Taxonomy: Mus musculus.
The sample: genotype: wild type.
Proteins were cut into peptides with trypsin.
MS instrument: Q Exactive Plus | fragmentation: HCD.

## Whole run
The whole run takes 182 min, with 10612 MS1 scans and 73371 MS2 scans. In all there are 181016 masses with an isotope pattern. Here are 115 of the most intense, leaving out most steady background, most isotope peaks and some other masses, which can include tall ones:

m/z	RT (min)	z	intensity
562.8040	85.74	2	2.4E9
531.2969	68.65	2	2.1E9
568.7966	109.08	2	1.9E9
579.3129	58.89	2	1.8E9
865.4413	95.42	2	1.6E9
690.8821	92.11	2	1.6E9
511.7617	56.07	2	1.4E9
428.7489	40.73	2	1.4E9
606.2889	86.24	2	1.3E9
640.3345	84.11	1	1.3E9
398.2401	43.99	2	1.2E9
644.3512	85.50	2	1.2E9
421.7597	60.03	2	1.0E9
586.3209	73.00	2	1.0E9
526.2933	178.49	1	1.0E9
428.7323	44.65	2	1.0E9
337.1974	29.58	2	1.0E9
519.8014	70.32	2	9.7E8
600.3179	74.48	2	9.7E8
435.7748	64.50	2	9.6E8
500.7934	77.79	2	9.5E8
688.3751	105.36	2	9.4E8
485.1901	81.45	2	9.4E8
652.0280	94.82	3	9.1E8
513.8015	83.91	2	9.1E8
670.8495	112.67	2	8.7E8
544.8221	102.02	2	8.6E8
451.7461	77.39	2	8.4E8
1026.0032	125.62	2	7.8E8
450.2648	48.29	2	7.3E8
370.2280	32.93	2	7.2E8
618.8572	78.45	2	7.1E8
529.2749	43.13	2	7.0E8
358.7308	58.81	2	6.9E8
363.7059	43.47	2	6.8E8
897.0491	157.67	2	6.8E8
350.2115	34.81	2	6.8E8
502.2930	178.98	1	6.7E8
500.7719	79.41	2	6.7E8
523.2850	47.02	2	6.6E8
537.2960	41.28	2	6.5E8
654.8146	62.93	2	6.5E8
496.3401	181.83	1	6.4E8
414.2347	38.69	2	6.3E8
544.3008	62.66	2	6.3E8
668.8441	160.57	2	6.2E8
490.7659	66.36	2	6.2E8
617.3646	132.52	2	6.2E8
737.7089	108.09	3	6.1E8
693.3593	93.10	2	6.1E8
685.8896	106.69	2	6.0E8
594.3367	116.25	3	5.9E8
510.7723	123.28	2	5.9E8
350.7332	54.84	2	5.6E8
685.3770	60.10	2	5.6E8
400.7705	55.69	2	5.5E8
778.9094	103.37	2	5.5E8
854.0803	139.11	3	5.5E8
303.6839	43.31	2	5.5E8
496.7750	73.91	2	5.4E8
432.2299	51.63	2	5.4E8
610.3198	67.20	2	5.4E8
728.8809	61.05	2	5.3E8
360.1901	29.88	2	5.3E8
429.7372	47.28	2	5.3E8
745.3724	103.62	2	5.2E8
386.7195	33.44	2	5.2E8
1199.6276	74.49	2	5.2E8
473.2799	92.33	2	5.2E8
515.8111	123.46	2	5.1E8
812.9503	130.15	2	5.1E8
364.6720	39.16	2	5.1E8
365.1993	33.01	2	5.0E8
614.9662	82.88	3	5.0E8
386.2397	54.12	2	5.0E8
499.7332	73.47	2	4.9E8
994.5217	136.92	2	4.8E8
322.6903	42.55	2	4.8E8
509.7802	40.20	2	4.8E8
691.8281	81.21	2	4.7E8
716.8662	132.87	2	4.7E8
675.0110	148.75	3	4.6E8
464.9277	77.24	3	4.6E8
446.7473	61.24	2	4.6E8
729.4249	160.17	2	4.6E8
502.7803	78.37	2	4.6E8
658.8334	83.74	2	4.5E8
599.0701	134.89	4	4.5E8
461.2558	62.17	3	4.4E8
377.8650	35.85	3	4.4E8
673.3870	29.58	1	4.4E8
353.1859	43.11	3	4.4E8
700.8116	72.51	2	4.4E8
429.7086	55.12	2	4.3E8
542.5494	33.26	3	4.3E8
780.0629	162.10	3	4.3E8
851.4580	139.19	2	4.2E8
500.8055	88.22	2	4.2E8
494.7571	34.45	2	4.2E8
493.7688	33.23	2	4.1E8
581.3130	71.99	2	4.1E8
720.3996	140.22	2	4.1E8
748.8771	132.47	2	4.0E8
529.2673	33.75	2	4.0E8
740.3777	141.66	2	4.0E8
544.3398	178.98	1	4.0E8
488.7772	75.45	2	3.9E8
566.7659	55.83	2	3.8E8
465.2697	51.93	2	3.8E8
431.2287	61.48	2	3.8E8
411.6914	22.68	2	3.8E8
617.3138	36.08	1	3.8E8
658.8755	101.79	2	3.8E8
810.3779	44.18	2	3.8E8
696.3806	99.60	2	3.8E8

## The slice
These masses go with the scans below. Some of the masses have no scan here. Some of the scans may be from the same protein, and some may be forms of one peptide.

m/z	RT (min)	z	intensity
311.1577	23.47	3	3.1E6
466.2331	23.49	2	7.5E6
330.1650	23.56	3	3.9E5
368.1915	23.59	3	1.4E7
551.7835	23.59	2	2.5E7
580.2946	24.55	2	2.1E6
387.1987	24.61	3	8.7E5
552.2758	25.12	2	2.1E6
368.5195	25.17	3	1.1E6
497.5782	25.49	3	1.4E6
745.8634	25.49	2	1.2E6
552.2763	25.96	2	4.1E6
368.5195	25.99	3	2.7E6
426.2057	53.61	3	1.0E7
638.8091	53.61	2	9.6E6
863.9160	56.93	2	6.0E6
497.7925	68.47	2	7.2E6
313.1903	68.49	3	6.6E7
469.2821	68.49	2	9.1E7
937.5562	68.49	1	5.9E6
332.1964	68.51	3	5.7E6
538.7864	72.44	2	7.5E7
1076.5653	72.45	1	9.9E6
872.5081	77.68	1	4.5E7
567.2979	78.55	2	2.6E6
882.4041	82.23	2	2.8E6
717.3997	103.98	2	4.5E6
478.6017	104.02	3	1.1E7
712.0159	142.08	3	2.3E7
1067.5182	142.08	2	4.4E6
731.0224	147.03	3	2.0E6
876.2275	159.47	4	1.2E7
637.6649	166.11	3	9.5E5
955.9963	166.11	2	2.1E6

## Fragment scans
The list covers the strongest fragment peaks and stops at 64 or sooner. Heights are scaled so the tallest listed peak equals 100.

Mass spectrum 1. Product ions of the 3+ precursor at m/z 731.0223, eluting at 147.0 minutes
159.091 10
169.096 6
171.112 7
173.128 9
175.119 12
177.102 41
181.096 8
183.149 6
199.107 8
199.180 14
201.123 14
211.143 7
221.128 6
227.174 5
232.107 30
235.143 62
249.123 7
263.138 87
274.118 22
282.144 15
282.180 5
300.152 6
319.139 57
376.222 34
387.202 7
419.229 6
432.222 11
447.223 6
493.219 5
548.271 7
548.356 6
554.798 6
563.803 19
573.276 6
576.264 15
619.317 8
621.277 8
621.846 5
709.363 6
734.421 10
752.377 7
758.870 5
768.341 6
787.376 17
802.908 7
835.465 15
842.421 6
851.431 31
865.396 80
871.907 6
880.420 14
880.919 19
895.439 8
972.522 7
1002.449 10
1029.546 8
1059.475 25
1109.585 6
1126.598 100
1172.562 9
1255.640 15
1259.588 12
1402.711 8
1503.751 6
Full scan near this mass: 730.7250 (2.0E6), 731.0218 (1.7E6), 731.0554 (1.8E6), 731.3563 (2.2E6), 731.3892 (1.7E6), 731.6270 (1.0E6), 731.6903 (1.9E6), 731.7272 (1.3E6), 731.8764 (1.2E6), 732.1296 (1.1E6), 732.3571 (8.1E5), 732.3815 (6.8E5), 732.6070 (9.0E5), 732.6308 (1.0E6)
Fragment annotation:
175.119 → y1 +R
493.219 → y4 +TGC[Carbamidomethyl]
621.277 → y6 +GA
768.341 → y7 +F
865.396 → y8 +P
1002.449 → y9 +H
1059.475 → y10 +G
1172.562 → y11 +L
1259.588 → y12 +S
758.870 → y15++ +GSL
787.376 → y16++ +G
880.420 → y17++ +W
319.139 → b2 +[Carbamidomethyl]-FN
432.222 → b3 +I
274.118 → y5-NH3++
871.907 → y17-NH3++
177.102 → a1
159.091 → W immonium
880.919 → y17++ isotope
Likeliest peptide: [Carbamidomethyl]-FNIWGGSLSLGHPFGATGC[Carbamidomethyl]R
Match probability: 70%
Competing matches: another sequence or form (30%)
From: Trifunctional enzyme subunit beta, mitochondrial (Hadhb, Q99JY0), if the peptide is right

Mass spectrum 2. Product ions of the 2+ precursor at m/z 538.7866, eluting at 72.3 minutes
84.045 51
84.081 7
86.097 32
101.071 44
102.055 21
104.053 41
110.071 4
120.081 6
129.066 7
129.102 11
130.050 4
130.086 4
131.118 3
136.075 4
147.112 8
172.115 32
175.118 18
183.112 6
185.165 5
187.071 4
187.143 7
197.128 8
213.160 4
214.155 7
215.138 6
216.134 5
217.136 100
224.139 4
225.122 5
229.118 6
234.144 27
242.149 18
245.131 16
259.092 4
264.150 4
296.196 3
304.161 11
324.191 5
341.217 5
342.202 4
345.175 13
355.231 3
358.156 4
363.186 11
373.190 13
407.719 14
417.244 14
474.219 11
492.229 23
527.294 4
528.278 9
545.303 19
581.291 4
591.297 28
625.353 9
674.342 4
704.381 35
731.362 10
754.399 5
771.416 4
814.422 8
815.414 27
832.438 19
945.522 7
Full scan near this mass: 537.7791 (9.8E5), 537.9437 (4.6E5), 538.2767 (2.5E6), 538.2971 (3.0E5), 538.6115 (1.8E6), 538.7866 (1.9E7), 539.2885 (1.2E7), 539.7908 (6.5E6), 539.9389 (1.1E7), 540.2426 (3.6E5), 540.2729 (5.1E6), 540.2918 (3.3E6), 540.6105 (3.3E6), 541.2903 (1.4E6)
Fragment annotation:
147.112 → y1 +K
234.144 → y2 +S
363.186 → y3 +E
492.229 → y4 +E
591.297 → y5 +V
704.381 → y6 +L
832.438 → y7 +Q
945.522 → y8 +L
245.131 → b2 +ML
373.190 → b3 +Q
129.102 → y1-H2O
130.086 → y1-NH3
216.134 → y2-H2O
345.175 → y3-H2O
474.219 → y4-H2O
814.422 → y7-H2O
815.414 → y7-NH3
407.719 → y7-H2O++
217.136 → a2
185.165 → internal-LV-CO
213.160 → internal-LV
214.155 → internal-LQ-CO
229.118 → internal-VE
242.149 → internal-LQ
259.092 → internal-EE
324.191 → internal-LVE-H2O
341.217 → internal-QLV
342.202 → internal-LVE
355.231 → internal-LQL
84.045 → E-H2O immonium
84.081 → K-NH3 immonium
86.097 → L/I immonium
101.071 → Q immonium
102.055 → E immonium
104.053 → M immonium
Likeliest peptide: MLQLVEESK
Match probability: 99%
From: Synaptosomal-associated protein 25 (Snap25, P60879)

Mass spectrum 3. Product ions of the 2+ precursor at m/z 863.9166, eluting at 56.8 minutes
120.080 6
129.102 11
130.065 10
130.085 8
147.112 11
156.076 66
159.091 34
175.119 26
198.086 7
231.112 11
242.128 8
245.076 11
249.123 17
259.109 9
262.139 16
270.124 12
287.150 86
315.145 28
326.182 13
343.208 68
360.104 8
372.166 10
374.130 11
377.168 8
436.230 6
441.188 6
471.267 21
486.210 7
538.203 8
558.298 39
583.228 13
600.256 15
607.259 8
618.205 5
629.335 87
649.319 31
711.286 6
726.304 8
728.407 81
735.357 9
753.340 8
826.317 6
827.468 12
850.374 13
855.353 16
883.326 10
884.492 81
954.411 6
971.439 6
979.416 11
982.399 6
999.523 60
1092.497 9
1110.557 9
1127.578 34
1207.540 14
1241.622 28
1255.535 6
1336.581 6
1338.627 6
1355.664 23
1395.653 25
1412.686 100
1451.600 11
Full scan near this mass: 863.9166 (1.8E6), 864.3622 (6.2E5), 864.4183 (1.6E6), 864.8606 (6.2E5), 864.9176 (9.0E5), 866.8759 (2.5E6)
Fragment annotation:
175.119 → y1 +R
343.208 → y3 +PA
471.267 → y4 +Q
558.298 → y5 +S
629.335 → y6 +A
728.407 → y7 +V
827.468 → y8 +V
884.492 → y9 +G
999.523 → y10 +D
1127.578 → y11 +Q
1241.622 → y12 +N
1355.664 → y13 +N
1412.686 → y14 +G
315.145 → b2 +[Carbamidomethyl]-AW
372.166 → b3 +G
486.210 → b4 +N
600.256 → b5 +N
326.182 → y3-NH3
1110.557 → y11-NH3
1338.627 → y13-NH3
1395.653 → y14-NH3
583.228 → b5-NH3
711.286 → b6-NH3
826.317 → b7-NH3
883.326 → b8-NH3
982.399 → b9-NH3
287.150 → a2
159.091 → W immonium
Likeliest peptide: [Carbamidomethyl]-AWGNNQDGVVASQPAR
Match probability: 25%
Competing matches: another sequence or form (75%)
From: Synaptosomal-associated protein 25 (Snap25, P60879), if the peptide is right

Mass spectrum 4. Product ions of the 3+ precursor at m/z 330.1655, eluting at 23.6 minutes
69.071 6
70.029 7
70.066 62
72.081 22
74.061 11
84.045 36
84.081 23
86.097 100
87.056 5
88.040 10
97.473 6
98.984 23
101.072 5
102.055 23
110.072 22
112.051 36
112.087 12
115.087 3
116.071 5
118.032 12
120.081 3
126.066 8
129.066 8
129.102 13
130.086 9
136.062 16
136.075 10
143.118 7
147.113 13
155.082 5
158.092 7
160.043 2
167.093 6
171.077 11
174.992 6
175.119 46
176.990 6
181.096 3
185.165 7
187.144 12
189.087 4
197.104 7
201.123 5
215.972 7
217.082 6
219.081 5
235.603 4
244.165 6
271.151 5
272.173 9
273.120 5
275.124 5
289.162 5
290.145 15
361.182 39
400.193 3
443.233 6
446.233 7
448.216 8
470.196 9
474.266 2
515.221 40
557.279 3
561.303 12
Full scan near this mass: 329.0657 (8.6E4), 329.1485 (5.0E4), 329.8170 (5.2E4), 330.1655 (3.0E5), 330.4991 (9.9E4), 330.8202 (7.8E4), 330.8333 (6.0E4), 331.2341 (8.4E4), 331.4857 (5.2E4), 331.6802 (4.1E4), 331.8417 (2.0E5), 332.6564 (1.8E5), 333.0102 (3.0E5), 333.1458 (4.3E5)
Fragment annotation:
175.119 → y1 +R
290.145 → y2 +D
361.182 → y3 +A
181.096 → y3++
474.266 → y4 +I
197.104 → y5+++ +D
271.151 → b2 +[Carbamidomethyl]-GR
400.193 → b3 +E
515.221 → b4 +D
158.092 → y1-NH3
273.120 → y2-NH3
87.056 → a1
84.045 → E-H2O immonium
86.097 → L/I immonium
88.040 → D immonium
102.055 → E immonium
112.087 → R-NH3 immonium
Likeliest peptide: [Carbamidomethyl]-GREDIADR
Match probability: 55%
Competing matches: GRE[Carbamidomethyl]DIADR (10%); another sequence or form (35%)
The site of the modification is ambiguous.
From: Ras/Rap GTPase-activating protein SynGAP (Syngap1, F6SEU4), if the peptide is right

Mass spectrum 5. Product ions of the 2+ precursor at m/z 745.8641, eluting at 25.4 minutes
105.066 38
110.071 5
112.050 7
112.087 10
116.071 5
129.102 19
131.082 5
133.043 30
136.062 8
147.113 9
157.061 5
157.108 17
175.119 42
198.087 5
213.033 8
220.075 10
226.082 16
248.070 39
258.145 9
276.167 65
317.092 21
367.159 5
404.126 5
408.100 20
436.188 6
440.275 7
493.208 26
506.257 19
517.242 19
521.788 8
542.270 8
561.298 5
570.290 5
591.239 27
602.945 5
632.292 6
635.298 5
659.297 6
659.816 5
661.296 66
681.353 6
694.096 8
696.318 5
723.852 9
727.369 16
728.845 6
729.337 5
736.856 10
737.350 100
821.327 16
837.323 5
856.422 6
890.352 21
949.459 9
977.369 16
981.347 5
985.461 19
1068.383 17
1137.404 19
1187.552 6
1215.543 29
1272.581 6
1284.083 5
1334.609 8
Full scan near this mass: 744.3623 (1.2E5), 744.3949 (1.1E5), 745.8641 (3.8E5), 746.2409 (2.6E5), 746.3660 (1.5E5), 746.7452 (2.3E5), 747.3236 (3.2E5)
Fragment annotation:
175.119 → y1 +R
276.167 → y2 +T
506.257 → y4 +TE
635.298 → y5 +E
949.459 → y9
1334.609 → y12 +QQE
542.270 → b4
856.422 → b8
985.461 → b9 +E
1215.543 → b11 +TE
157.108 → y1-H2O
659.297 → y12-NH3++
736.856 → parent-H2O++
737.350 → parent-NH3++
112.087 → R-NH3 immonium
Likeliest peptide: RQQETAAAETETR
Match probability: 99%
From: Neurosecretory protein VGF (Vgf, Q0VGU4)

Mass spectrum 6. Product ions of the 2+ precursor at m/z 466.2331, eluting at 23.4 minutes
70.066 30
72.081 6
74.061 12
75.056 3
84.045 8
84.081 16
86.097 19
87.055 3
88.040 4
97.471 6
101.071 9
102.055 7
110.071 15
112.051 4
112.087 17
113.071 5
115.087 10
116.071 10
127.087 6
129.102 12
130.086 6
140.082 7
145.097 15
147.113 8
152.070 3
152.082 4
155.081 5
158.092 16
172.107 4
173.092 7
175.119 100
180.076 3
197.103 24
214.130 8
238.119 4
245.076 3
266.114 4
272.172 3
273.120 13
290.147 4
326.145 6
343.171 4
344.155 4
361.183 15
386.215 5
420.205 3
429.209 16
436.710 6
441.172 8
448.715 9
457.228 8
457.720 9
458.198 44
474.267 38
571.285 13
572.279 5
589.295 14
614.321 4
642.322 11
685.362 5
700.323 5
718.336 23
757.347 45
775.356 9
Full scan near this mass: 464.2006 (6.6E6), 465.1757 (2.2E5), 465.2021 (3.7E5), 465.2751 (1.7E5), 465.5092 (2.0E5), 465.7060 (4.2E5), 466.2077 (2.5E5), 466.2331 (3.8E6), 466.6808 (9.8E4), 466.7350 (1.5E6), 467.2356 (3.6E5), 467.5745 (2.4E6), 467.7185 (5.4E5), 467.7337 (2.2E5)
Fragment annotation:
175.119 → y1 +R
290.147 → y2 +D
361.183 → y3 +A
474.267 → y4 +I
589.295 → y5 +D
718.336 → y6 +E
214.130 → b2 +GR
343.171 → b3 +E
458.198 → b4 +D
571.285 → b5 +I
642.322 → b6 +A
757.347 → b7 +D
158.092 → y1-NH3
273.120 → y2-NH3
344.155 → y3-NH3
700.323 → y6-H2O
429.209 → y7-NH3++
197.103 → b2-NH3
326.145 → b3-NH3
441.172 → b4-NH3
614.321 → a6
457.228 → parent-H2O++
457.720 → parent-NH3++
245.076 → internal-ED
84.045 → E-H2O immonium
86.097 → L/I immonium
88.040 → D immonium
102.055 → E immonium
112.087 → R-NH3 immonium
Likeliest peptide: GREDIADR
Match probability: 99%
From: Ras/Rap GTPase-activating protein SynGAP (Syngap1, F6SEU4)

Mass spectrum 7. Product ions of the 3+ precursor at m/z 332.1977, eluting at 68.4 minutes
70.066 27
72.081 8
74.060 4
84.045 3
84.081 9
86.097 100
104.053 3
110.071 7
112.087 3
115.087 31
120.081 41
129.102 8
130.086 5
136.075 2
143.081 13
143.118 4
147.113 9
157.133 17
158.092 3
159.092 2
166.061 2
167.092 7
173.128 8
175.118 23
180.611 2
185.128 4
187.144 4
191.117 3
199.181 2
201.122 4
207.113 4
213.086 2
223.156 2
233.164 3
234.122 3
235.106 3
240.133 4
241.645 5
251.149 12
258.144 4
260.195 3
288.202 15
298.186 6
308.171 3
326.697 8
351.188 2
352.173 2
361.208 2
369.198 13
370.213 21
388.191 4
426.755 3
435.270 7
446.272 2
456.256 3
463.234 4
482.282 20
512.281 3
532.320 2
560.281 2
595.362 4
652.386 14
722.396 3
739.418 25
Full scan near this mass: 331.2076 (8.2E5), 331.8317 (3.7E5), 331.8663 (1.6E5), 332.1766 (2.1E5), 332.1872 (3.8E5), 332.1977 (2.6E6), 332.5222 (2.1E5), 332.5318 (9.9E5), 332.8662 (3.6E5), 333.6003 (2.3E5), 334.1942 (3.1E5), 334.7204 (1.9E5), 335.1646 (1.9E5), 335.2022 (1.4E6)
Fragment annotation:
175.118 → y1 +R
369.198 → y2 +H[Carbamidomethyl]
482.282 → y3 +L
241.645 → y3++
595.362 → y4 +L
298.186 → y4++
652.386 → y5 +G
326.697 → y5++
739.418 → y6 +S
370.213 → y6++
426.755 → y7++ +L
143.081 → b2 +AA
158.092 → y1-NH3
351.188 → y2-H2O
352.173 → y2-NH3
722.396 → y6-NH3
361.208 → y6-H2O++
115.087 → a2
157.133 → internal-AL-CO
173.128 → internal-LS-CO
185.128 → internal-AL
201.122 → internal-LS
240.133 → internal-LSG-H2O
258.144 → internal-LSG
308.171 → internal-LH[Carbamidomethyl]
86.097 → L/I immonium
110.071 → H immonium
112.087 → R-NH3 immonium
Likeliest peptide: AALSGLLH[Carbamidomethyl]R
Match probability: 90%
From: Trifunctional enzyme subunit beta, mitochondrial (Hadhb, Q99JY0)

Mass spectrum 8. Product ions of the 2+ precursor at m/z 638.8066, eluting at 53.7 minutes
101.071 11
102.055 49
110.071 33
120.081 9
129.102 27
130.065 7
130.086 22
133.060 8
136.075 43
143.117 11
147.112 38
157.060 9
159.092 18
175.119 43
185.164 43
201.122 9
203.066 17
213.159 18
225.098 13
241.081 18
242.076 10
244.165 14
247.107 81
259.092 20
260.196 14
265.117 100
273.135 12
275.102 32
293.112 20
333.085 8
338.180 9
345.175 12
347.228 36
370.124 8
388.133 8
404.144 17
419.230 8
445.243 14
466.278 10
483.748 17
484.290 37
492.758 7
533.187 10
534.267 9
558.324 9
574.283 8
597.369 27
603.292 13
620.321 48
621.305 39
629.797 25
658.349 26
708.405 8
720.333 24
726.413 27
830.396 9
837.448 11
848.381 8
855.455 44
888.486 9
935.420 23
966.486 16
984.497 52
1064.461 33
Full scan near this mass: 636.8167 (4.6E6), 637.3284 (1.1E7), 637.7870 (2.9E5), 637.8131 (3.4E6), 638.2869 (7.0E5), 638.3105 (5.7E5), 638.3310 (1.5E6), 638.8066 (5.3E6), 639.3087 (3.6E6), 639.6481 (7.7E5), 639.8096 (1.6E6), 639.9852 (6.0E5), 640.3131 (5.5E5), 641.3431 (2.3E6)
Fragment annotation:
147.112 → y1 +K
260.196 → y2 +L
347.228 → y3 +S
484.290 → y4 +H
597.369 → y5 +I
726.413 → y6 +E
855.455 → y7 +E
984.497 → y8 +E
574.283 → y9++ +Y
293.112 → b2 +EY
129.102 → y1-H2O
130.086 → y1-NH3
466.278 → y4-H2O
708.405 → y6-H2O
837.448 → y7-H2O
419.230 → y7-H2O++
966.486 → y8-H2O
483.748 → y8-H2O++
275.102 → b2-H2O
404.144 → b3-H2O
533.187 → b4-H2O
102.055 → a1
265.117 → a2
629.797 → parent-H2O++
201.122 → internal-SL
225.098 → internal-HS
241.081 → internal-EE-H2O
259.092 → internal-EE
338.180 → internal-IHS
370.124 → internal-EEE-H2O
388.133 → internal-EEE
110.071 → H immonium
136.075 → Y immonium
Likeliest peptide: EYEEEIHSLK
Match probability: 99%
From: Ras/Rap GTPase-activating protein SynGAP (Syngap1, F6SEU4)

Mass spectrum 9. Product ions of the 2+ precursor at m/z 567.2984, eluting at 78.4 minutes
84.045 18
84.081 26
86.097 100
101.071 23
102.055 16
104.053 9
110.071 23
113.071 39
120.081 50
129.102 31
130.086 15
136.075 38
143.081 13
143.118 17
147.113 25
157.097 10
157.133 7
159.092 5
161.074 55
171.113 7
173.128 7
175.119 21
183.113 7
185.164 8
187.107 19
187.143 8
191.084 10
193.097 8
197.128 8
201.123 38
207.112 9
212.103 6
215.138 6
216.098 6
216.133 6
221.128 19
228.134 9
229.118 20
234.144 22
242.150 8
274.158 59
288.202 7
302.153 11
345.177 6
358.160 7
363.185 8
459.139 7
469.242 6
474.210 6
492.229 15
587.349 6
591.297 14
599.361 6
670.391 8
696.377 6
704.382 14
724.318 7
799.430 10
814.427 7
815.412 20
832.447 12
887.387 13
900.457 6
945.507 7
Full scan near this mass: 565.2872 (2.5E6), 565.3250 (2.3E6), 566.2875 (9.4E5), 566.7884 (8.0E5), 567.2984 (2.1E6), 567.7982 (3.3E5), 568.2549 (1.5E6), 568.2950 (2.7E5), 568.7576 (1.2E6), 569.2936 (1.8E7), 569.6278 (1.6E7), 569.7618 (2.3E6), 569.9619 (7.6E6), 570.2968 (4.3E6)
Compared with scan 2, this peptide measures about 57.02 Da heavier. The peaks in common include that scan's y1, y2, y3, y4, y5, y6 and y7. Moved by the same mass: that scan's b2 to 302.153.
Fragment annotation:
147.113 → y1 +K
234.144 → y2 +S
363.185 → y3 +E
492.229 → y4 +E
591.297 → y5 +V
704.382 → y6 +L
832.447 → y7 +Q
302.153 → b2 +[Carbamidomethyl]-ML
129.102 → y1-H2O
130.086 → y1-NH3
216.133 → y2-H2O
345.177 → y3-H2O
814.427 → y7-H2O
815.412 → y7-NH3
161.074 → a1
274.158 → a2
358.160 → internal-VEE
84.045 → E-H2O immonium
84.081 → K-NH3 immonium
86.097 → L/I immonium
101.071 → Q immonium
102.055 → E immonium
104.053 → M immonium
Likeliest peptide: [Carbamidomethyl]-MLQLVEESK
Match probability: 65%
Competing matches: M[Carbamidomethyl]LQLVEESK (10%); another sequence or form (25%)
The site of the modification is ambiguous.
From: Synaptosomal-associated protein 25 (Snap25, P60879), if the peptide is right

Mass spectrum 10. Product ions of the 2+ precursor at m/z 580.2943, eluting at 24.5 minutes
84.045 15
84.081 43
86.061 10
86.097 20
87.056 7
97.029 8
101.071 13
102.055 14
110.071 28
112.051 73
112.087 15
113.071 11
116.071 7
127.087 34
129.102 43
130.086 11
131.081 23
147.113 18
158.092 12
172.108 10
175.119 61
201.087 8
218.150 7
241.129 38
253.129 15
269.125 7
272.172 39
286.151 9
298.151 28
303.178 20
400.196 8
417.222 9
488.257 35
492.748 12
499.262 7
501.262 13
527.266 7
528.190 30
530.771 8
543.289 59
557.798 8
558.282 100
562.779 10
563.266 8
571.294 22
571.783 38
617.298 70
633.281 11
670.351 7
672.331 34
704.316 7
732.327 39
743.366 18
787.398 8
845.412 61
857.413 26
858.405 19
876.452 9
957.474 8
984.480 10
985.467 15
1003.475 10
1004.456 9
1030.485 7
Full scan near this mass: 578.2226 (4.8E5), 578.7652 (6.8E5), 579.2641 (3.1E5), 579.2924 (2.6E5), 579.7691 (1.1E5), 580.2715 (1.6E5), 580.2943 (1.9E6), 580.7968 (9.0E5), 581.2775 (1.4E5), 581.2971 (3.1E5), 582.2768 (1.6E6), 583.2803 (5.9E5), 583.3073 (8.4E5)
Fragment annotation:
175.119 → y1 +R
303.178 → y2 +Q
417.222 → y3 +N
488.257 → y4 +A
617.298 → y5 +E
732.327 → y6 +D
845.412 → y7 +I
501.262 → y8++ +R
543.289 → b4
672.331 → b5 +E
743.366 → b6 +A
857.413 → b7 +N
985.467 → b8 +Q
158.092 → y1-NH3
286.151 → y2-NH3
400.196 → y3-NH3
984.480 → y8-NH3
492.748 → y8-NH3++
298.151 → b2-NH3
131.081 → a1
957.474 → a8
571.294 → parent-H2O++
571.783 → parent-NH3++
201.087 → internal-EA
84.045 → E-H2O immonium
86.097 → L/I immonium
87.056 → N immonium
101.071 → Q immonium
102.055 → E immonium
112.087 → R-NH3 immonium
Likeliest peptide: [Carbamidomethyl]-TRIDEANQR
Match probability: 85%
Competing matches: another sequence or form (15%)
From: Synaptosomal-associated protein 25 (Snap25, P60879)

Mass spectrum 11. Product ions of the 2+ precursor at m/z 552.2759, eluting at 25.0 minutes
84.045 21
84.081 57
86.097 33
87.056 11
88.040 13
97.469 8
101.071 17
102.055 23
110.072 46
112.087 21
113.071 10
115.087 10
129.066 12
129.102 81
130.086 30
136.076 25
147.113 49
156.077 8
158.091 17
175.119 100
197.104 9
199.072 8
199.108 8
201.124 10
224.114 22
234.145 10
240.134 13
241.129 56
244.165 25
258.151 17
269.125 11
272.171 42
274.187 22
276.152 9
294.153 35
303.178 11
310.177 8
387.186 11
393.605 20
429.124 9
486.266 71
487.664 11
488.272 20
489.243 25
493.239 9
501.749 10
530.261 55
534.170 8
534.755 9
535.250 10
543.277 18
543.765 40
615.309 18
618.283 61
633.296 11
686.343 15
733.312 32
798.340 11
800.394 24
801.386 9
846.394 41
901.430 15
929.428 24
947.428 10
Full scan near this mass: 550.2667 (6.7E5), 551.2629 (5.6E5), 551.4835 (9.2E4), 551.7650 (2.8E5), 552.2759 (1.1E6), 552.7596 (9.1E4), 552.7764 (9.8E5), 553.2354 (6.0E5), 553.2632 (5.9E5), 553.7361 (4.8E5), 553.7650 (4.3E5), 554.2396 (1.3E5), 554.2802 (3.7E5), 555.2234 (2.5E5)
Fragment annotation:
175.119 → y1 +R
489.243 → y4 +ANQ[Deamidated]
618.283 → y5 +E
733.312 → y6 +D
846.394 → y7 +I
501.749 → y8++ +R
258.151 → b2 +TR
486.266 → b4 +ID
615.309 → b5 +E
686.343 → b6 +A
800.394 → b7 +N
929.428 → b8 +Q[Deamidated]
158.091 → y1-NH3
493.239 → y8-NH3++
241.129 → b2-NH3
901.430 → a8
543.277 → parent-H2O++
543.765 → parent-NH3++
84.045 → E-H2O immonium
86.097 → L/I immonium
87.056 → N immonium
88.040 → D immonium
102.055 → E immonium
112.087 → R-NH3 immonium
Likeliest peptide: TRIDEANQ[Deamidated]R
Match probability: 98%
From: Synaptosomal-associated protein 25 (Snap25, P60879)

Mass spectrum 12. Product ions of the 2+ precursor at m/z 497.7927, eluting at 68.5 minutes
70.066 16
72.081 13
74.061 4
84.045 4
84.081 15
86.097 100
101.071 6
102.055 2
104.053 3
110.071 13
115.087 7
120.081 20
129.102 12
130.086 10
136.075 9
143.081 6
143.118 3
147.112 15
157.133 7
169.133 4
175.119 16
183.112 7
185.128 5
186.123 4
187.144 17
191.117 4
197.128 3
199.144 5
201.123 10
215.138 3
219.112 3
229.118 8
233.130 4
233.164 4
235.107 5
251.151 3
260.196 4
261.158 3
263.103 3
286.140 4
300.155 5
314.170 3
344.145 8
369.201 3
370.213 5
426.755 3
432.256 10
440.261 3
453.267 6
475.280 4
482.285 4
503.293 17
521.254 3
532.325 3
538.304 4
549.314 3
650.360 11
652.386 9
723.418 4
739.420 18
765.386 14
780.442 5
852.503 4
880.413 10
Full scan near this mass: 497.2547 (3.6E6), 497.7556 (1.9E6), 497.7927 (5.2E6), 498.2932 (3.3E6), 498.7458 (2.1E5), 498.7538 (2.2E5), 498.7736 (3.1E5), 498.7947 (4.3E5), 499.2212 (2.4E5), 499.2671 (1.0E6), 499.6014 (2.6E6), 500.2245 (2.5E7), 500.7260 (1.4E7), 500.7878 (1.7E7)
The same neutral mass as scan 7, at another charge and at about the same time. The peaks in common include scan 7's b2, y1, y2, y3, y5, y6, y6++ and y7++.
Fragment annotation:
175.119 → y1 +R
369.201 → y2 +H[Carbamidomethyl]
482.285 → y3 +L
652.386 → y5 +GL
739.420 → y6 +S
370.213 → y6++
852.503 → y7 +L
426.755 → y7++
143.081 → b2 +AA
453.267 → y8-H2O++
115.087 → a2
86.097 → L/I immonium
110.071 → H immonium
Likeliest peptide: AALSGLLH[Carbamidomethyl]R
Match probability: 90%
From: Trifunctional enzyme subunit beta, mitochondrial (Hadhb, Q99JY0)

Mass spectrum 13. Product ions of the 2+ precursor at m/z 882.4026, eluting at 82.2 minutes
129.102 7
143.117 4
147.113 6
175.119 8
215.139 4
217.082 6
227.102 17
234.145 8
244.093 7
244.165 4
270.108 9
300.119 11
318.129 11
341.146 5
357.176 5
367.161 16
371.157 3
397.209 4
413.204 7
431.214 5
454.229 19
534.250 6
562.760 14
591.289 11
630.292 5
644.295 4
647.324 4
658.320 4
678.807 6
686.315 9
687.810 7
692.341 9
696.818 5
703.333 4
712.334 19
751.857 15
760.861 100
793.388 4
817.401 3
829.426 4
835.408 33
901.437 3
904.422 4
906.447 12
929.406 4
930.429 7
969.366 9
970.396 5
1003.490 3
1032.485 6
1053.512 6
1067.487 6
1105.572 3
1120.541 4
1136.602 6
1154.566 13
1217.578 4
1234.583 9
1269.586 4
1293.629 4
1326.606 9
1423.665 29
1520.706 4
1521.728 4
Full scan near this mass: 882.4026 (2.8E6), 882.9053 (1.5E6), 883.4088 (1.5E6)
Fragment annotation:
147.113 → y1 +K
234.145 → y2 +S
397.209 → y3 +Y
454.229 → y4 +G
591.289 → y5 +H
835.408 → y7 +PF
906.447 → y8 +A
1053.512 → y9 +F
1154.566 → y10 +T
1269.586 → y11 +D
1326.606 → y12 +G
1423.665 → y13 +P
712.334 → y13++
1520.706 → y14 +P
760.861 → y14++
244.093 → b3 +GGE
341.146 → b4 +P
929.406 → b10
129.102 → y1-H2O
817.401 → y7-H2O
703.333 → y13-H2O++
751.857 → y14-H2O++
217.082 → internal-DT
227.102 → internal-EP
270.108 → internal-PGD
367.161 → internal-PPGD
371.157 → internal-PGDT
Likeliest peptide: GGEPPGDTFAPFHGYSK
Match probability: 99%
From: Ras/Rap GTPase-activating protein SynGAP (Syngap1, F6SEU4)

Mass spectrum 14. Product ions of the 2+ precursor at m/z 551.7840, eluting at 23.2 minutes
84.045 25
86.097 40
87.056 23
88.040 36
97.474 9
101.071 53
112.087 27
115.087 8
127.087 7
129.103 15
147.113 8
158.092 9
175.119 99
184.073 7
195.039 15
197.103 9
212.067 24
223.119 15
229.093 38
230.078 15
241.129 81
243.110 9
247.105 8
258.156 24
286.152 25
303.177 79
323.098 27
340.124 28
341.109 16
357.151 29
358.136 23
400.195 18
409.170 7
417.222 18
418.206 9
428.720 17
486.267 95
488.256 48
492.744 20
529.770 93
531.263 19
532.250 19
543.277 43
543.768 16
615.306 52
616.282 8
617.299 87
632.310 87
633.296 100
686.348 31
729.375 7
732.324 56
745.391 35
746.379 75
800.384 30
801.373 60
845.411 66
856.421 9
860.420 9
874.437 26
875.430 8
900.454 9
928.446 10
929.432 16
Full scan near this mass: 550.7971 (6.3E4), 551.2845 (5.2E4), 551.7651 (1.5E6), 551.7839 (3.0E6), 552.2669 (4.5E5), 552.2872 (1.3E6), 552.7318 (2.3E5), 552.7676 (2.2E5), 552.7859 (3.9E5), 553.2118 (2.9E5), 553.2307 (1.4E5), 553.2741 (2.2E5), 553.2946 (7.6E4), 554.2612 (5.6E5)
Relative to scan 10, this peptide measures about 57.02 Da lighter. Recurring here: that scan's y1, y2, y3, y4, y5, y6 and y7. Shifted by that mass: scan 10's b4 to 486.267, b5 to 615.306, b6 to 686.348, b7 to 800.384, b8 to 928.446.
Fragment annotation:
175.119 → y1 +R
303.177 → y2 +Q
417.222 → y3 +N
488.256 → y4 +A
617.299 → y5 +E
732.324 → y6 +D
845.411 → y7 +I
258.156 → b2 +TR
486.267 → b4 +ID
615.306 → b5 +E
686.348 → b6 +A
800.384 → b7 +N
928.446 → b8 +Q
158.092 → y1-NH3
286.152 → y2-NH3
400.195 → y3-NH3
492.744 → y8-NH3++
241.129 → b2-NH3
900.454 → a8
243.110 → internal-NQ
84.045 → E-H2O immonium
86.097 → L/I immonium
87.056 → N immonium
88.040 → D immonium
101.071 → Q immonium
112.087 → R-NH3 immonium
Likeliest peptide: TRIDEANQR
Match probability: 99%
From: Synaptosomal-associated protein 25 (Snap25, P60879)

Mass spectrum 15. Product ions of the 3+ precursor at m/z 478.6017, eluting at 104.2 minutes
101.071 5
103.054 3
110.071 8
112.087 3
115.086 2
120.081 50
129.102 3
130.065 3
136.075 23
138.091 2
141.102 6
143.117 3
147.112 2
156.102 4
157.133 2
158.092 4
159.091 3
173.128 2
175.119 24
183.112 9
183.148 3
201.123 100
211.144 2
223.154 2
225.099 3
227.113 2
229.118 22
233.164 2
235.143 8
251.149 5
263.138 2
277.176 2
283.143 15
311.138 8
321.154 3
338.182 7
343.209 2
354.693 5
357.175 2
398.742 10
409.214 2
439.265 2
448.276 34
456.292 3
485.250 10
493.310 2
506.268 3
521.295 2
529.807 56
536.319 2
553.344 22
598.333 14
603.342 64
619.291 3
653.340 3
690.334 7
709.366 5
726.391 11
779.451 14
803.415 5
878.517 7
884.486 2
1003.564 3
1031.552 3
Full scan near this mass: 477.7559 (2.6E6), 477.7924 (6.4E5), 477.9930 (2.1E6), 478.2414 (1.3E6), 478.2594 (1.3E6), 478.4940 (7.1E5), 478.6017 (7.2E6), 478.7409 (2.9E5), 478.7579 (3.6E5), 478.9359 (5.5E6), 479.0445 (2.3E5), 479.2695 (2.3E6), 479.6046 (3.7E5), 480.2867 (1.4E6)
Fragment annotation:
175.119 → y1 +R
456.292 → y4 +PLA
553.344 → y5 +P
277.176 → y5++
398.742 → y7++ +SR
448.276 → y8++ +V
529.807 → y9++ +Y
603.342 → y10++ +F
229.118 → b2 +DL
158.092 → y1-NH3
439.265 → y4-NH3
536.319 → y5-NH3
779.451 → y7-NH3
878.517 → y8-NH3
521.295 → y9-NH3++
201.123 → a2
183.148 → internal-PL-CO
211.144 → internal-PL
235.143 → internal-YV-CO
263.138 → internal-YV
283.143 → internal-FY-CO
311.138 → internal-FY
343.209 → internal-VSR
506.268 → internal-YVSR
112.087 → R-NH3 immonium
120.081 → F immonium
136.075 → Y immonium
Likeliest peptide: DLFYVSRPPLAR
Match probability: 99%
From: Ras/Rap GTPase-activating protein SynGAP (Syngap1, F6SEU4)

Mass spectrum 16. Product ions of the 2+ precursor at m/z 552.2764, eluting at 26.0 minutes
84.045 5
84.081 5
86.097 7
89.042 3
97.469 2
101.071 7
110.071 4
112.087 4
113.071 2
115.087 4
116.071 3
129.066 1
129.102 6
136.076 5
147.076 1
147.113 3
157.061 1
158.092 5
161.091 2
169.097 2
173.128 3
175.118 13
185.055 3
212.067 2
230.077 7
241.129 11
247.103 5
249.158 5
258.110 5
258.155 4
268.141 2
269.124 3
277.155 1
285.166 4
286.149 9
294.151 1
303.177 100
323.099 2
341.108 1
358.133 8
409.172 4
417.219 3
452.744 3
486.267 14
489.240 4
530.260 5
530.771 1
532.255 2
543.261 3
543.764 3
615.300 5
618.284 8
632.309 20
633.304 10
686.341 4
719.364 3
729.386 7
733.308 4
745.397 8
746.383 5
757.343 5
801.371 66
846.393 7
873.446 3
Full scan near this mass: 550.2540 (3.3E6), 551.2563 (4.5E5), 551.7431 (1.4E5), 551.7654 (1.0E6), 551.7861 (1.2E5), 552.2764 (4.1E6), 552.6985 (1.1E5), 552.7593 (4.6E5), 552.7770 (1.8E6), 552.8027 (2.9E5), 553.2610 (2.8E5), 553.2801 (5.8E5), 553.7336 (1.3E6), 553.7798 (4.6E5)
Same precursor as scan 11. A modification may sit on another residue here, which would move the fragments between the two sites. The peaks in common include that scan's b4, b5, b6, y1, y4, y5, y6 and y7.
Fragment annotation:
175.118 → y1 +R
303.177 → y2 +Q
489.240 → y4 +AN[Deamidated]
618.284 → y5 +E
733.308 → y6 +D
846.393 → y7 +I
258.155 → b2 +TR
486.267 → b4 +ID
615.300 → b5 +E
686.341 → b6 +A
801.371 → b7 +N[Deamidated]
158.092 → y1-NH3
285.166 → y2-H2O
286.149 → y2-NH3
241.129 → b2-NH3
543.764 → parent-NH3++
84.045 → E-H2O immonium
86.097 → L/I immonium
101.071 → Q immonium
112.087 → R-NH3 immonium
Likeliest peptide: TRIDEAN[Deamidated]QR
Match probability: 99%
From: Synaptosomal-associated protein 25 (Snap25, P60879)

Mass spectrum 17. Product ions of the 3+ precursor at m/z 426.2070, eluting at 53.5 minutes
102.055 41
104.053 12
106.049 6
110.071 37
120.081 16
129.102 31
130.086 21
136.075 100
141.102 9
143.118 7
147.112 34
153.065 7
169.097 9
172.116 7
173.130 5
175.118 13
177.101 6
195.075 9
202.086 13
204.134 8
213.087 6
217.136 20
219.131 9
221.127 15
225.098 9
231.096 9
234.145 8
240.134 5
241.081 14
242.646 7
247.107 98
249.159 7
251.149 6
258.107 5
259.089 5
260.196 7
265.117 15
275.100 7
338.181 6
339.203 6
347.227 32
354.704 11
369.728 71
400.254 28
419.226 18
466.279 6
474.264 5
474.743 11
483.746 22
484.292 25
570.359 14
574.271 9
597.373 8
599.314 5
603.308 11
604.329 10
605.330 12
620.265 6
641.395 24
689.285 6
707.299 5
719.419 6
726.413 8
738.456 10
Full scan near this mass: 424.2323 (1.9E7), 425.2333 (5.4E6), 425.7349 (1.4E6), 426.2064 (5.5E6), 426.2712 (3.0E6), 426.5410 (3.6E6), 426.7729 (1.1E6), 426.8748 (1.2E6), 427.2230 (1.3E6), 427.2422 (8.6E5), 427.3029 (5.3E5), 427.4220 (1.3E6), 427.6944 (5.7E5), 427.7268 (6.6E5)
Same neutral mass as scan 8, in a different charge state and at about the same time. Recurring here: scan 8's y1, y2, y3, y4, y5 and y6.
Fragment annotation:
147.112 → y1 +K
260.196 → y2 +L
347.227 → y3 +S
484.292 → y4 +H
242.646 → y4++
597.373 → y5 +I
726.413 → y6 +E
129.102 → y1-H2O
130.086 → y1-NH3
466.279 → y4-H2O
354.704 → y6-H2O++
419.226 → y7-H2O++
483.746 → y8-H2O++
275.100 → b2-H2O
102.055 → a1
265.117 → a2
338.181 → internal-IHS
110.071 → H immonium
136.075 → Y immonium
Likeliest peptide: EYEEEIHSLK
Match probability: 99%
From: Ras/Rap GTPase-activating protein SynGAP (Syngap1, F6SEU4)

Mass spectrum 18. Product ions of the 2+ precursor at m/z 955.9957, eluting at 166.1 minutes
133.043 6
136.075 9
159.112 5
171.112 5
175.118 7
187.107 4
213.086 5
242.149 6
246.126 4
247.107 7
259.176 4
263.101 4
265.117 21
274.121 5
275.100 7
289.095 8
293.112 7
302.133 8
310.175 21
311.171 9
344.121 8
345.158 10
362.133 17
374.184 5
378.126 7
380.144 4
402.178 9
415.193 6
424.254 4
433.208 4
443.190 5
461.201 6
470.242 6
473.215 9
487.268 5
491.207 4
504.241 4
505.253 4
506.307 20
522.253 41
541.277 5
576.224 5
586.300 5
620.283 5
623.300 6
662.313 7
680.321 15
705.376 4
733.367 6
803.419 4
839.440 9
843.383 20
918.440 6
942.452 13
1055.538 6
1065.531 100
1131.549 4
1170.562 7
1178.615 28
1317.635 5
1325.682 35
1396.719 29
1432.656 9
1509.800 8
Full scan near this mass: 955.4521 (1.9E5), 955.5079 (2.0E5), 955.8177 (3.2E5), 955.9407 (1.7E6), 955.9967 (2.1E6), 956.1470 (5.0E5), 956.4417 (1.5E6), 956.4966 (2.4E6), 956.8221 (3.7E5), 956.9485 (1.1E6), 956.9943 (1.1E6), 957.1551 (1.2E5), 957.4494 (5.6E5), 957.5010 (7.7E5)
Fragment annotation:
175.118 → y1 +R
506.307 → y4 +FIA
839.440 → y7 +AFD
1065.531 → y9 +PE
1178.615 → y10 +L
1325.682 → y11 +F
1396.719 → y12 +A
1509.800 → y13 +L
171.112 → b2 +LG
242.149 → b3 +A
402.178 → b4 +C[Carbamidomethyl]
586.300 → b6 +LA
733.367 → b7 +F
374.184 → a4
705.376 → a7
289.095 → internal-GAC[Carbamidomethyl]
345.158 → internal-AC[Carbamidomethyl]L
133.043 → C(cam) immonium
Likeliest peptide: LGAC[Carbamidomethyl]LAFLPEAFDFIAR
Match probability: 99%
From: Deaminated glutathione amidase (Nit1, Q8VDK1)

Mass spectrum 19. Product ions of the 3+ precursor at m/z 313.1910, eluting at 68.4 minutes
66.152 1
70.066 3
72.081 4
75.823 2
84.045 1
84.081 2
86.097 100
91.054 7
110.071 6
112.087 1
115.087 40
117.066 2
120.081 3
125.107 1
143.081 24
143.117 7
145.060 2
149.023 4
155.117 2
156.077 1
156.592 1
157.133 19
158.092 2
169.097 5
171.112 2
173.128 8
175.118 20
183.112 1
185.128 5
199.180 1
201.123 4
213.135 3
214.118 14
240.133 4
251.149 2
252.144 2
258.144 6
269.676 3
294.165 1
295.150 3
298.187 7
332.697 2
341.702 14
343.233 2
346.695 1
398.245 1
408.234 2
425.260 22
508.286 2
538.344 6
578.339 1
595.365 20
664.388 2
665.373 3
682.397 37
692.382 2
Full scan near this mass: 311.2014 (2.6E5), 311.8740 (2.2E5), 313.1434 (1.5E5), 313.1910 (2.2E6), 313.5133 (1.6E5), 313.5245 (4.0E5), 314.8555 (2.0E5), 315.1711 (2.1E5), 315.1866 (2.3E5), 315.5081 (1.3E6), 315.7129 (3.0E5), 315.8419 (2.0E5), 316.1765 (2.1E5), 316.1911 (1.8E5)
Against scan 12, the neutral mass is about 57.02 Da lighter. Recurring here: that scan's b2 and y1. Moved by the same mass, divided by the ion's charge: scan 12's y3 to 425.260, y5 to 595.365, y6 to 682.397, y6++ to 341.702, y7++ to 398.245.
Fragment annotation:
175.118 → y1 +R
156.592 → y2++ +H
425.260 → y3 +L
213.135 → y3++
538.344 → y4 +L
269.676 → y4++
595.365 → y5 +G
298.187 → y5++
682.397 → y6 +S
341.702 → y6++
398.245 → y7++ +L
143.081 → b2 +AA
158.092 → y1-NH3
294.165 → y2-H2O
295.150 → y2-NH3
408.234 → y3-NH3
578.339 → y5-NH3
664.388 → y6-H2O
665.373 → y6-NH3
332.697 → y6-H2O++
115.087 → a2
117.066 → internal-SG-CO
143.117 → internal-GL-CO
145.060 → internal-SG
157.133 → internal-AL-CO
171.112 → internal-GL
173.128 → internal-LS-CO
183.112 → internal-LS-H2O
185.128 → internal-AL
201.123 → internal-LS
240.133 → internal-LSG-H2O
251.149 → internal-LH
258.144 → internal-LSG
86.097 → L/I immonium
110.071 → H immonium
112.087 → R-NH3 immonium
Likeliest peptide: AALSGLLHR
Match probability: 99%
From: Trifunctional enzyme subunit beta, mitochondrial (Hadhb, Q99JY0)

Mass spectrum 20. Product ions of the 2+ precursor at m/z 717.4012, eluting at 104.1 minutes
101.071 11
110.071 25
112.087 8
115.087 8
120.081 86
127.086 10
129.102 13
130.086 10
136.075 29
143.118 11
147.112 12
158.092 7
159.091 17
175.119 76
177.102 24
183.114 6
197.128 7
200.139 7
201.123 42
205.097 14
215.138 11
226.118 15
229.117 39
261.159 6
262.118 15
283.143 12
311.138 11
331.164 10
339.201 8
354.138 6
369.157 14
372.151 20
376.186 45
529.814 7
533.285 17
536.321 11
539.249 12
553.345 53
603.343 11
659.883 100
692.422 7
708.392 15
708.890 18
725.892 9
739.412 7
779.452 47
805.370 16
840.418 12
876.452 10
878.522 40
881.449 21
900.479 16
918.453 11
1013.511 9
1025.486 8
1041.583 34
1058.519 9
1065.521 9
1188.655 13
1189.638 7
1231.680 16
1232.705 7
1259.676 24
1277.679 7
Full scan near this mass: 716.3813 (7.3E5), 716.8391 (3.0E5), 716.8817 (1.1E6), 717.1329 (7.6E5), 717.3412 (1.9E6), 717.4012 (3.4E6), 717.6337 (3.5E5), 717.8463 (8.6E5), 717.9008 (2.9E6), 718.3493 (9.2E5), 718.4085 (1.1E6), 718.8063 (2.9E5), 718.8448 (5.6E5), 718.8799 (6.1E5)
The same neutral mass as scan 15, at another charge and at about the same time. Recurring here: scan 15's b2, y1, y5 and y10++.
Fragment annotation:
175.119 → y1 +R
553.345 → y5
603.343 → y10++
659.883 → y11++ +L
229.117 → b2 +DL
376.186 → b3 +F
539.249 → b4 +Y
881.449 → b7 +VSR
1259.676 → b11
158.092 → y1-NH3
536.321 → y5-NH3
692.422 → y6-NH3
779.452 → y7-NH3
878.522 → y8-NH3
1041.583 → y9-NH3
201.123 → a2
1231.680 → a11
708.392 → parent-H2O++
708.890 → parent-NH3++
261.159 → internal-LF
283.143 → internal-FY-CO
311.138 → internal-FY
112.087 → R-NH3 immonium
120.081 → F immonium
136.075 → Y immonium
Likeliest peptide: DLFYVSRPPLAR
Match probability: 99%
From: Ras/Rap GTPase-activating protein SynGAP (Syngap1, F6SEU4)

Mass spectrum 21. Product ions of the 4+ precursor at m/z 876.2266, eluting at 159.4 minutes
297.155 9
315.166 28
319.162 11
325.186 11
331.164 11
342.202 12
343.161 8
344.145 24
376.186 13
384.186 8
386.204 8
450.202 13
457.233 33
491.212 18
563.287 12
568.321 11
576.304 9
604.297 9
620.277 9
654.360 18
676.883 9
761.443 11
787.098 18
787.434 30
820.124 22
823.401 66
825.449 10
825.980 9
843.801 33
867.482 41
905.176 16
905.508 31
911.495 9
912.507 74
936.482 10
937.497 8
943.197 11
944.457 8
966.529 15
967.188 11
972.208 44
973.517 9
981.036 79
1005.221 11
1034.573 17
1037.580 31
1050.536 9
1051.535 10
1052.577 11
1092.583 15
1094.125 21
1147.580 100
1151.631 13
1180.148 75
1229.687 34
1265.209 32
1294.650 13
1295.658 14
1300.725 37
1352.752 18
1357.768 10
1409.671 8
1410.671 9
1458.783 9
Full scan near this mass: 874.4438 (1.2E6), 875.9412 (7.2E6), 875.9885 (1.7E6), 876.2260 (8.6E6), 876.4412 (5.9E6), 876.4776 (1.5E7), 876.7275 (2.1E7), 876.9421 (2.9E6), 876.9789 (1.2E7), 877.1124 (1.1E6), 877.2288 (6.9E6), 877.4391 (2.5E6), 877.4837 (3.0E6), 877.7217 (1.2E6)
Fragment annotation:
568.321 → y6
761.443 → y16++
912.507 → y19++ +SSQ
981.036 → y20++ +H
654.360 → y20+++
1037.580 → y21++ +L
1094.125 → y22++ +L
1151.631 → y23++ +D
1180.148 → y24++ +G
787.098 → y24+++
1229.687 → y25++ +V
820.124 → y25+++
1265.209 → y26++ +A
843.801 → y26+++
1300.725 → y27++ +A
867.482 → y27+++
905.176 → y28+++ +L
943.197 → y29+++ +N
972.208 → y30+++ +S
1005.221 → y31+++ +V
315.166 → b3 +LNS
297.155 → b3-H2O
384.186 → b4-H2O
1458.783 → b30-H2O++
343.161 → internal-AVGD
386.204 → internal-SNLA
787.434 → y24+++ isotope
905.508 → y28+++ isotope
Likeliest peptide: LNSSSVSNLAAVGDLLHSSQASLTAALGLRPAPAGR
Match probability: 90%
From: Ras/Rap GTPase-activating protein SynGAP (Syngap1, F6SEU4)
Apparently also in the isolation window: LDLDFPNLPYLMDGK, charge 2, m/z 875.94; its peaks: y3 319.162, b3 342.202, y4 450.202, b4 457.233, y5 563.287, b5 604.297, y7 823.401, y8 936.482, y9 1050.536, y10 1147.580, y11 1294.650, y12 1409.671

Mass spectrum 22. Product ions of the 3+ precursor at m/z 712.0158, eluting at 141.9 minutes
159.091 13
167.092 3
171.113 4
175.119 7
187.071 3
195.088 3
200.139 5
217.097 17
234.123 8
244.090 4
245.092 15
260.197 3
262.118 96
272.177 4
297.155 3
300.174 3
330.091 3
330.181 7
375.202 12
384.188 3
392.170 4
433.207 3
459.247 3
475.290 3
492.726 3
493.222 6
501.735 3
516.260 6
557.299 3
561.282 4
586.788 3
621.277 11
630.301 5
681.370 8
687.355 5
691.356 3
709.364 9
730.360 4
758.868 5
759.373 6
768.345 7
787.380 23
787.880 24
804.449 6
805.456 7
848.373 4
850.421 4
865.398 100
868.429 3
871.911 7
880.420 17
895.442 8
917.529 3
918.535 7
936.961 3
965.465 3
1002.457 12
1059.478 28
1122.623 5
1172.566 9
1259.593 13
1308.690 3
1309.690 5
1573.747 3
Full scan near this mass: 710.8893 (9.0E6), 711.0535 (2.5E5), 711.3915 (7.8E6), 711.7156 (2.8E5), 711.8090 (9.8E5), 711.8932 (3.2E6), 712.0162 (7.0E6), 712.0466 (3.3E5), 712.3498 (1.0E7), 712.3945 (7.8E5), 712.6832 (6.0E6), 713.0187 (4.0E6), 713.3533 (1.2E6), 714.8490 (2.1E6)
Fragment annotation:
175.119 → y1 +R
392.170 → y3 +GC[Carbamidomethyl]
493.222 → y4 +T
621.277 → y6 +GA
768.345 → y7 +F
865.398 → y8 +P
433.207 → y8++
1002.457 → y9 +H
501.735 → y9++
1059.478 → y10 +G
1172.566 → y11 +L
586.788 → y11++
1259.593 → y12 +S
630.301 → y12++
730.360 → y14++ +SL
758.868 → y15++ +G
1573.747 → y16 +G
787.380 → y16++
880.420 → y17++ +W
936.961 → y18++ +I
262.118 → b2 +FN
375.202 → b3 +I
561.282 → b4 +W
848.373 → y8-NH3
492.726 → y9-H2O++
871.911 → y17-NH3++
245.092 → b2-NH3
234.123 → a2
167.092 → internal-GH-CO
171.113 → internal-LG
195.088 → internal-GH
159.091 → W immonium
759.373 → y15++ isotope
787.880 → y16++ isotope
Likeliest peptide: FNIWGGSLSLGHPFGATGC[Carbamidomethyl]R
Match probability: 99%
From: Trifunctional enzyme subunit beta, mitochondrial (Hadhb, Q99JY0)

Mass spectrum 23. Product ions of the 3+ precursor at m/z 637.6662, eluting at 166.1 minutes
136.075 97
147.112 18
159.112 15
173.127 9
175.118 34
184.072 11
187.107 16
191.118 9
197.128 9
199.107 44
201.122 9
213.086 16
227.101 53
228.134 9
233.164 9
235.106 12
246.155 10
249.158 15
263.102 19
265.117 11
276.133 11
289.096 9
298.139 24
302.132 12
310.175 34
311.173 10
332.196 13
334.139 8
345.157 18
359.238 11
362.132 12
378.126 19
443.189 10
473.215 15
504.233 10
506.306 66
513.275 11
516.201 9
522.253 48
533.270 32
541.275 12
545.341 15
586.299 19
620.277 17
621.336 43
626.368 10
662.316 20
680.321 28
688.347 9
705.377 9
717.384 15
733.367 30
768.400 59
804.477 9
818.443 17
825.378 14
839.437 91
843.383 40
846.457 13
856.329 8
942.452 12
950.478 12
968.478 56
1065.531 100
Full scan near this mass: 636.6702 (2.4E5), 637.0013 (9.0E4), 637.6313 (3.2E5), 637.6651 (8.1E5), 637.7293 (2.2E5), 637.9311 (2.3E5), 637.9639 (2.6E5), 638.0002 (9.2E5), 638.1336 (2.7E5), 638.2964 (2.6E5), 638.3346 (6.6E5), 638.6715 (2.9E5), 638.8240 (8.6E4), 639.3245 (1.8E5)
Same neutral mass as scan 18, at another charge and at about the same time. Recurring here: scan 18's b6, b7, y1, y4, y7 and y9.
Fragment annotation:
175.118 → y1 +R
246.155 → y2 +A
359.238 → y3 +I
506.306 → y4 +F
621.336 → y5 +D
311.173 → y5++
768.400 → y6 +F
839.437 → y7 +A
968.478 → y8 +E
1065.531 → y9 +P
533.270 → y9++
586.299 → b6
733.367 → b7 +F
846.457 → b8 +L
705.377 → a7
289.096 → internal-GAC[Carbamidomethyl]
298.139 → internal-PEA
332.196 → internal-LAF
334.139 → internal-AFD
345.157 → internal-AC[Carbamidomethyl]L
Likeliest peptide: LGAC[Carbamidomethyl]LAFLPEAFDFIAR
Match probability: 98%
From: Deaminated glutathione amidase (Nit1, Q8VDK1)

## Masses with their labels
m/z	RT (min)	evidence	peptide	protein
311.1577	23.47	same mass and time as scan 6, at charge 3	GREDIADR	Syngap1
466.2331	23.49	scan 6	GREDIADR	Syngap1
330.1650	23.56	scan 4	[Carbamidomethyl]-GREDIADR (uncertain)	Syngap1, if the peptide is right
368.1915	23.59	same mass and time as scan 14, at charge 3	TRIDEANQR	Snap25
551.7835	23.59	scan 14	TRIDEANQR	Snap25
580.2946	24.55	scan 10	[Carbamidomethyl]-TRIDEANQR	Snap25
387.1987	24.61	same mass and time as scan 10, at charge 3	[Carbamidomethyl]-TRIDEANQR	Snap25
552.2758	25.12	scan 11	TRIDEANQ[Deamidated]R	Snap25
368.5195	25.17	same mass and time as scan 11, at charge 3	TRIDEANQ[Deamidated]R	Snap25
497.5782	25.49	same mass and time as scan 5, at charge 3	RQQETAAAETETR	Vgf
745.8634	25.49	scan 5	RQQETAAAETETR	Vgf
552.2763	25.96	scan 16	TRIDEAN[Deamidated]QR	Snap25
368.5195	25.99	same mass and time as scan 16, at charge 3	TRIDEAN[Deamidated]QR	Snap25
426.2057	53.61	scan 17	EYEEEIHSLK	Syngap1
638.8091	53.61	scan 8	EYEEEIHSLK	Syngap1
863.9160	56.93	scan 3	[Carbamidomethyl]-AWGNNQDGVVASQPAR (only a guess)	Snap25, if the peptide is right
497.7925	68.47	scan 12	AALSGLLH[Carbamidomethyl]R	Hadhb
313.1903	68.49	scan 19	AALSGLLHR	Hadhb
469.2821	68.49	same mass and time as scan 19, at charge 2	AALSGLLHR	Hadhb
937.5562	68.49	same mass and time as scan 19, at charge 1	AALSGLLHR	Hadhb
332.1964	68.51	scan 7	AALSGLLH[Carbamidomethyl]R	Hadhb
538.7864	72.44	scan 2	MLQLVEESK	Snap25
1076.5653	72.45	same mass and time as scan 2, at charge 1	MLQLVEESK	Snap25
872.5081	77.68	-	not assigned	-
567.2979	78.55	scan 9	[Carbamidomethyl]-MLQLVEESK (uncertain)	Snap25, if the peptide is right
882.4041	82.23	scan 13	GGEPPGDTFAPFHGYSK	Syngap1
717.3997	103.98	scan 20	DLFYVSRPPLAR	Syngap1
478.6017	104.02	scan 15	DLFYVSRPPLAR	Syngap1
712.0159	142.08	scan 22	FNIWGGSLSLGHPFGATGC[Carbamidomethyl]R	Hadhb
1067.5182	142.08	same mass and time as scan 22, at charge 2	FNIWGGSLSLGHPFGATGC[Carbamidomethyl]R	Hadhb
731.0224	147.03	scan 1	[Carbamidomethyl]-FNIWGGSLSLGHPFGATGC[Carbamidomethyl]R (uncertain)	Hadhb, if the peptide is right
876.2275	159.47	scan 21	LNSSSVSNLAAVGDLLHSSQASLTAALGLRPAPAGR	Syngap1
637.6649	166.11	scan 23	LGAC[Carbamidomethyl]LAFLPEAFDFIAR	Nit1
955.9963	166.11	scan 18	LGAC[Carbamidomethyl]LAFLPEAFDFIAR	Nit1

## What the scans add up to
- Scans 2, 10, 11, 14 and 16: 2 peptides of Synaptosomal-associated protein 25 (Snap25, P60879). These scans cover residues 32-40 and 190-198 of its 206 residues. Scans 3 and 9 may belong here too.
- Scans 6, 8, 13, 15, 17, 20 and 21: 5 peptides of Ras/Rap GTPase-activating protein SynGAP (Syngap1, F6SEU4). These scans cover residues 580-587, 804-815, 855-890, 968-984 and 1194-1203 of its 1340 residues. Scan 4 may belong here too.
- Scans 7, 12, 19 and 22: 2 peptides of Trifunctional enzyme subunit beta, mitochondrial (Hadhb, Q99JY0). These scans cover residues 83-91 and 418-437 of its 475 residues. Scan 1 may belong here too.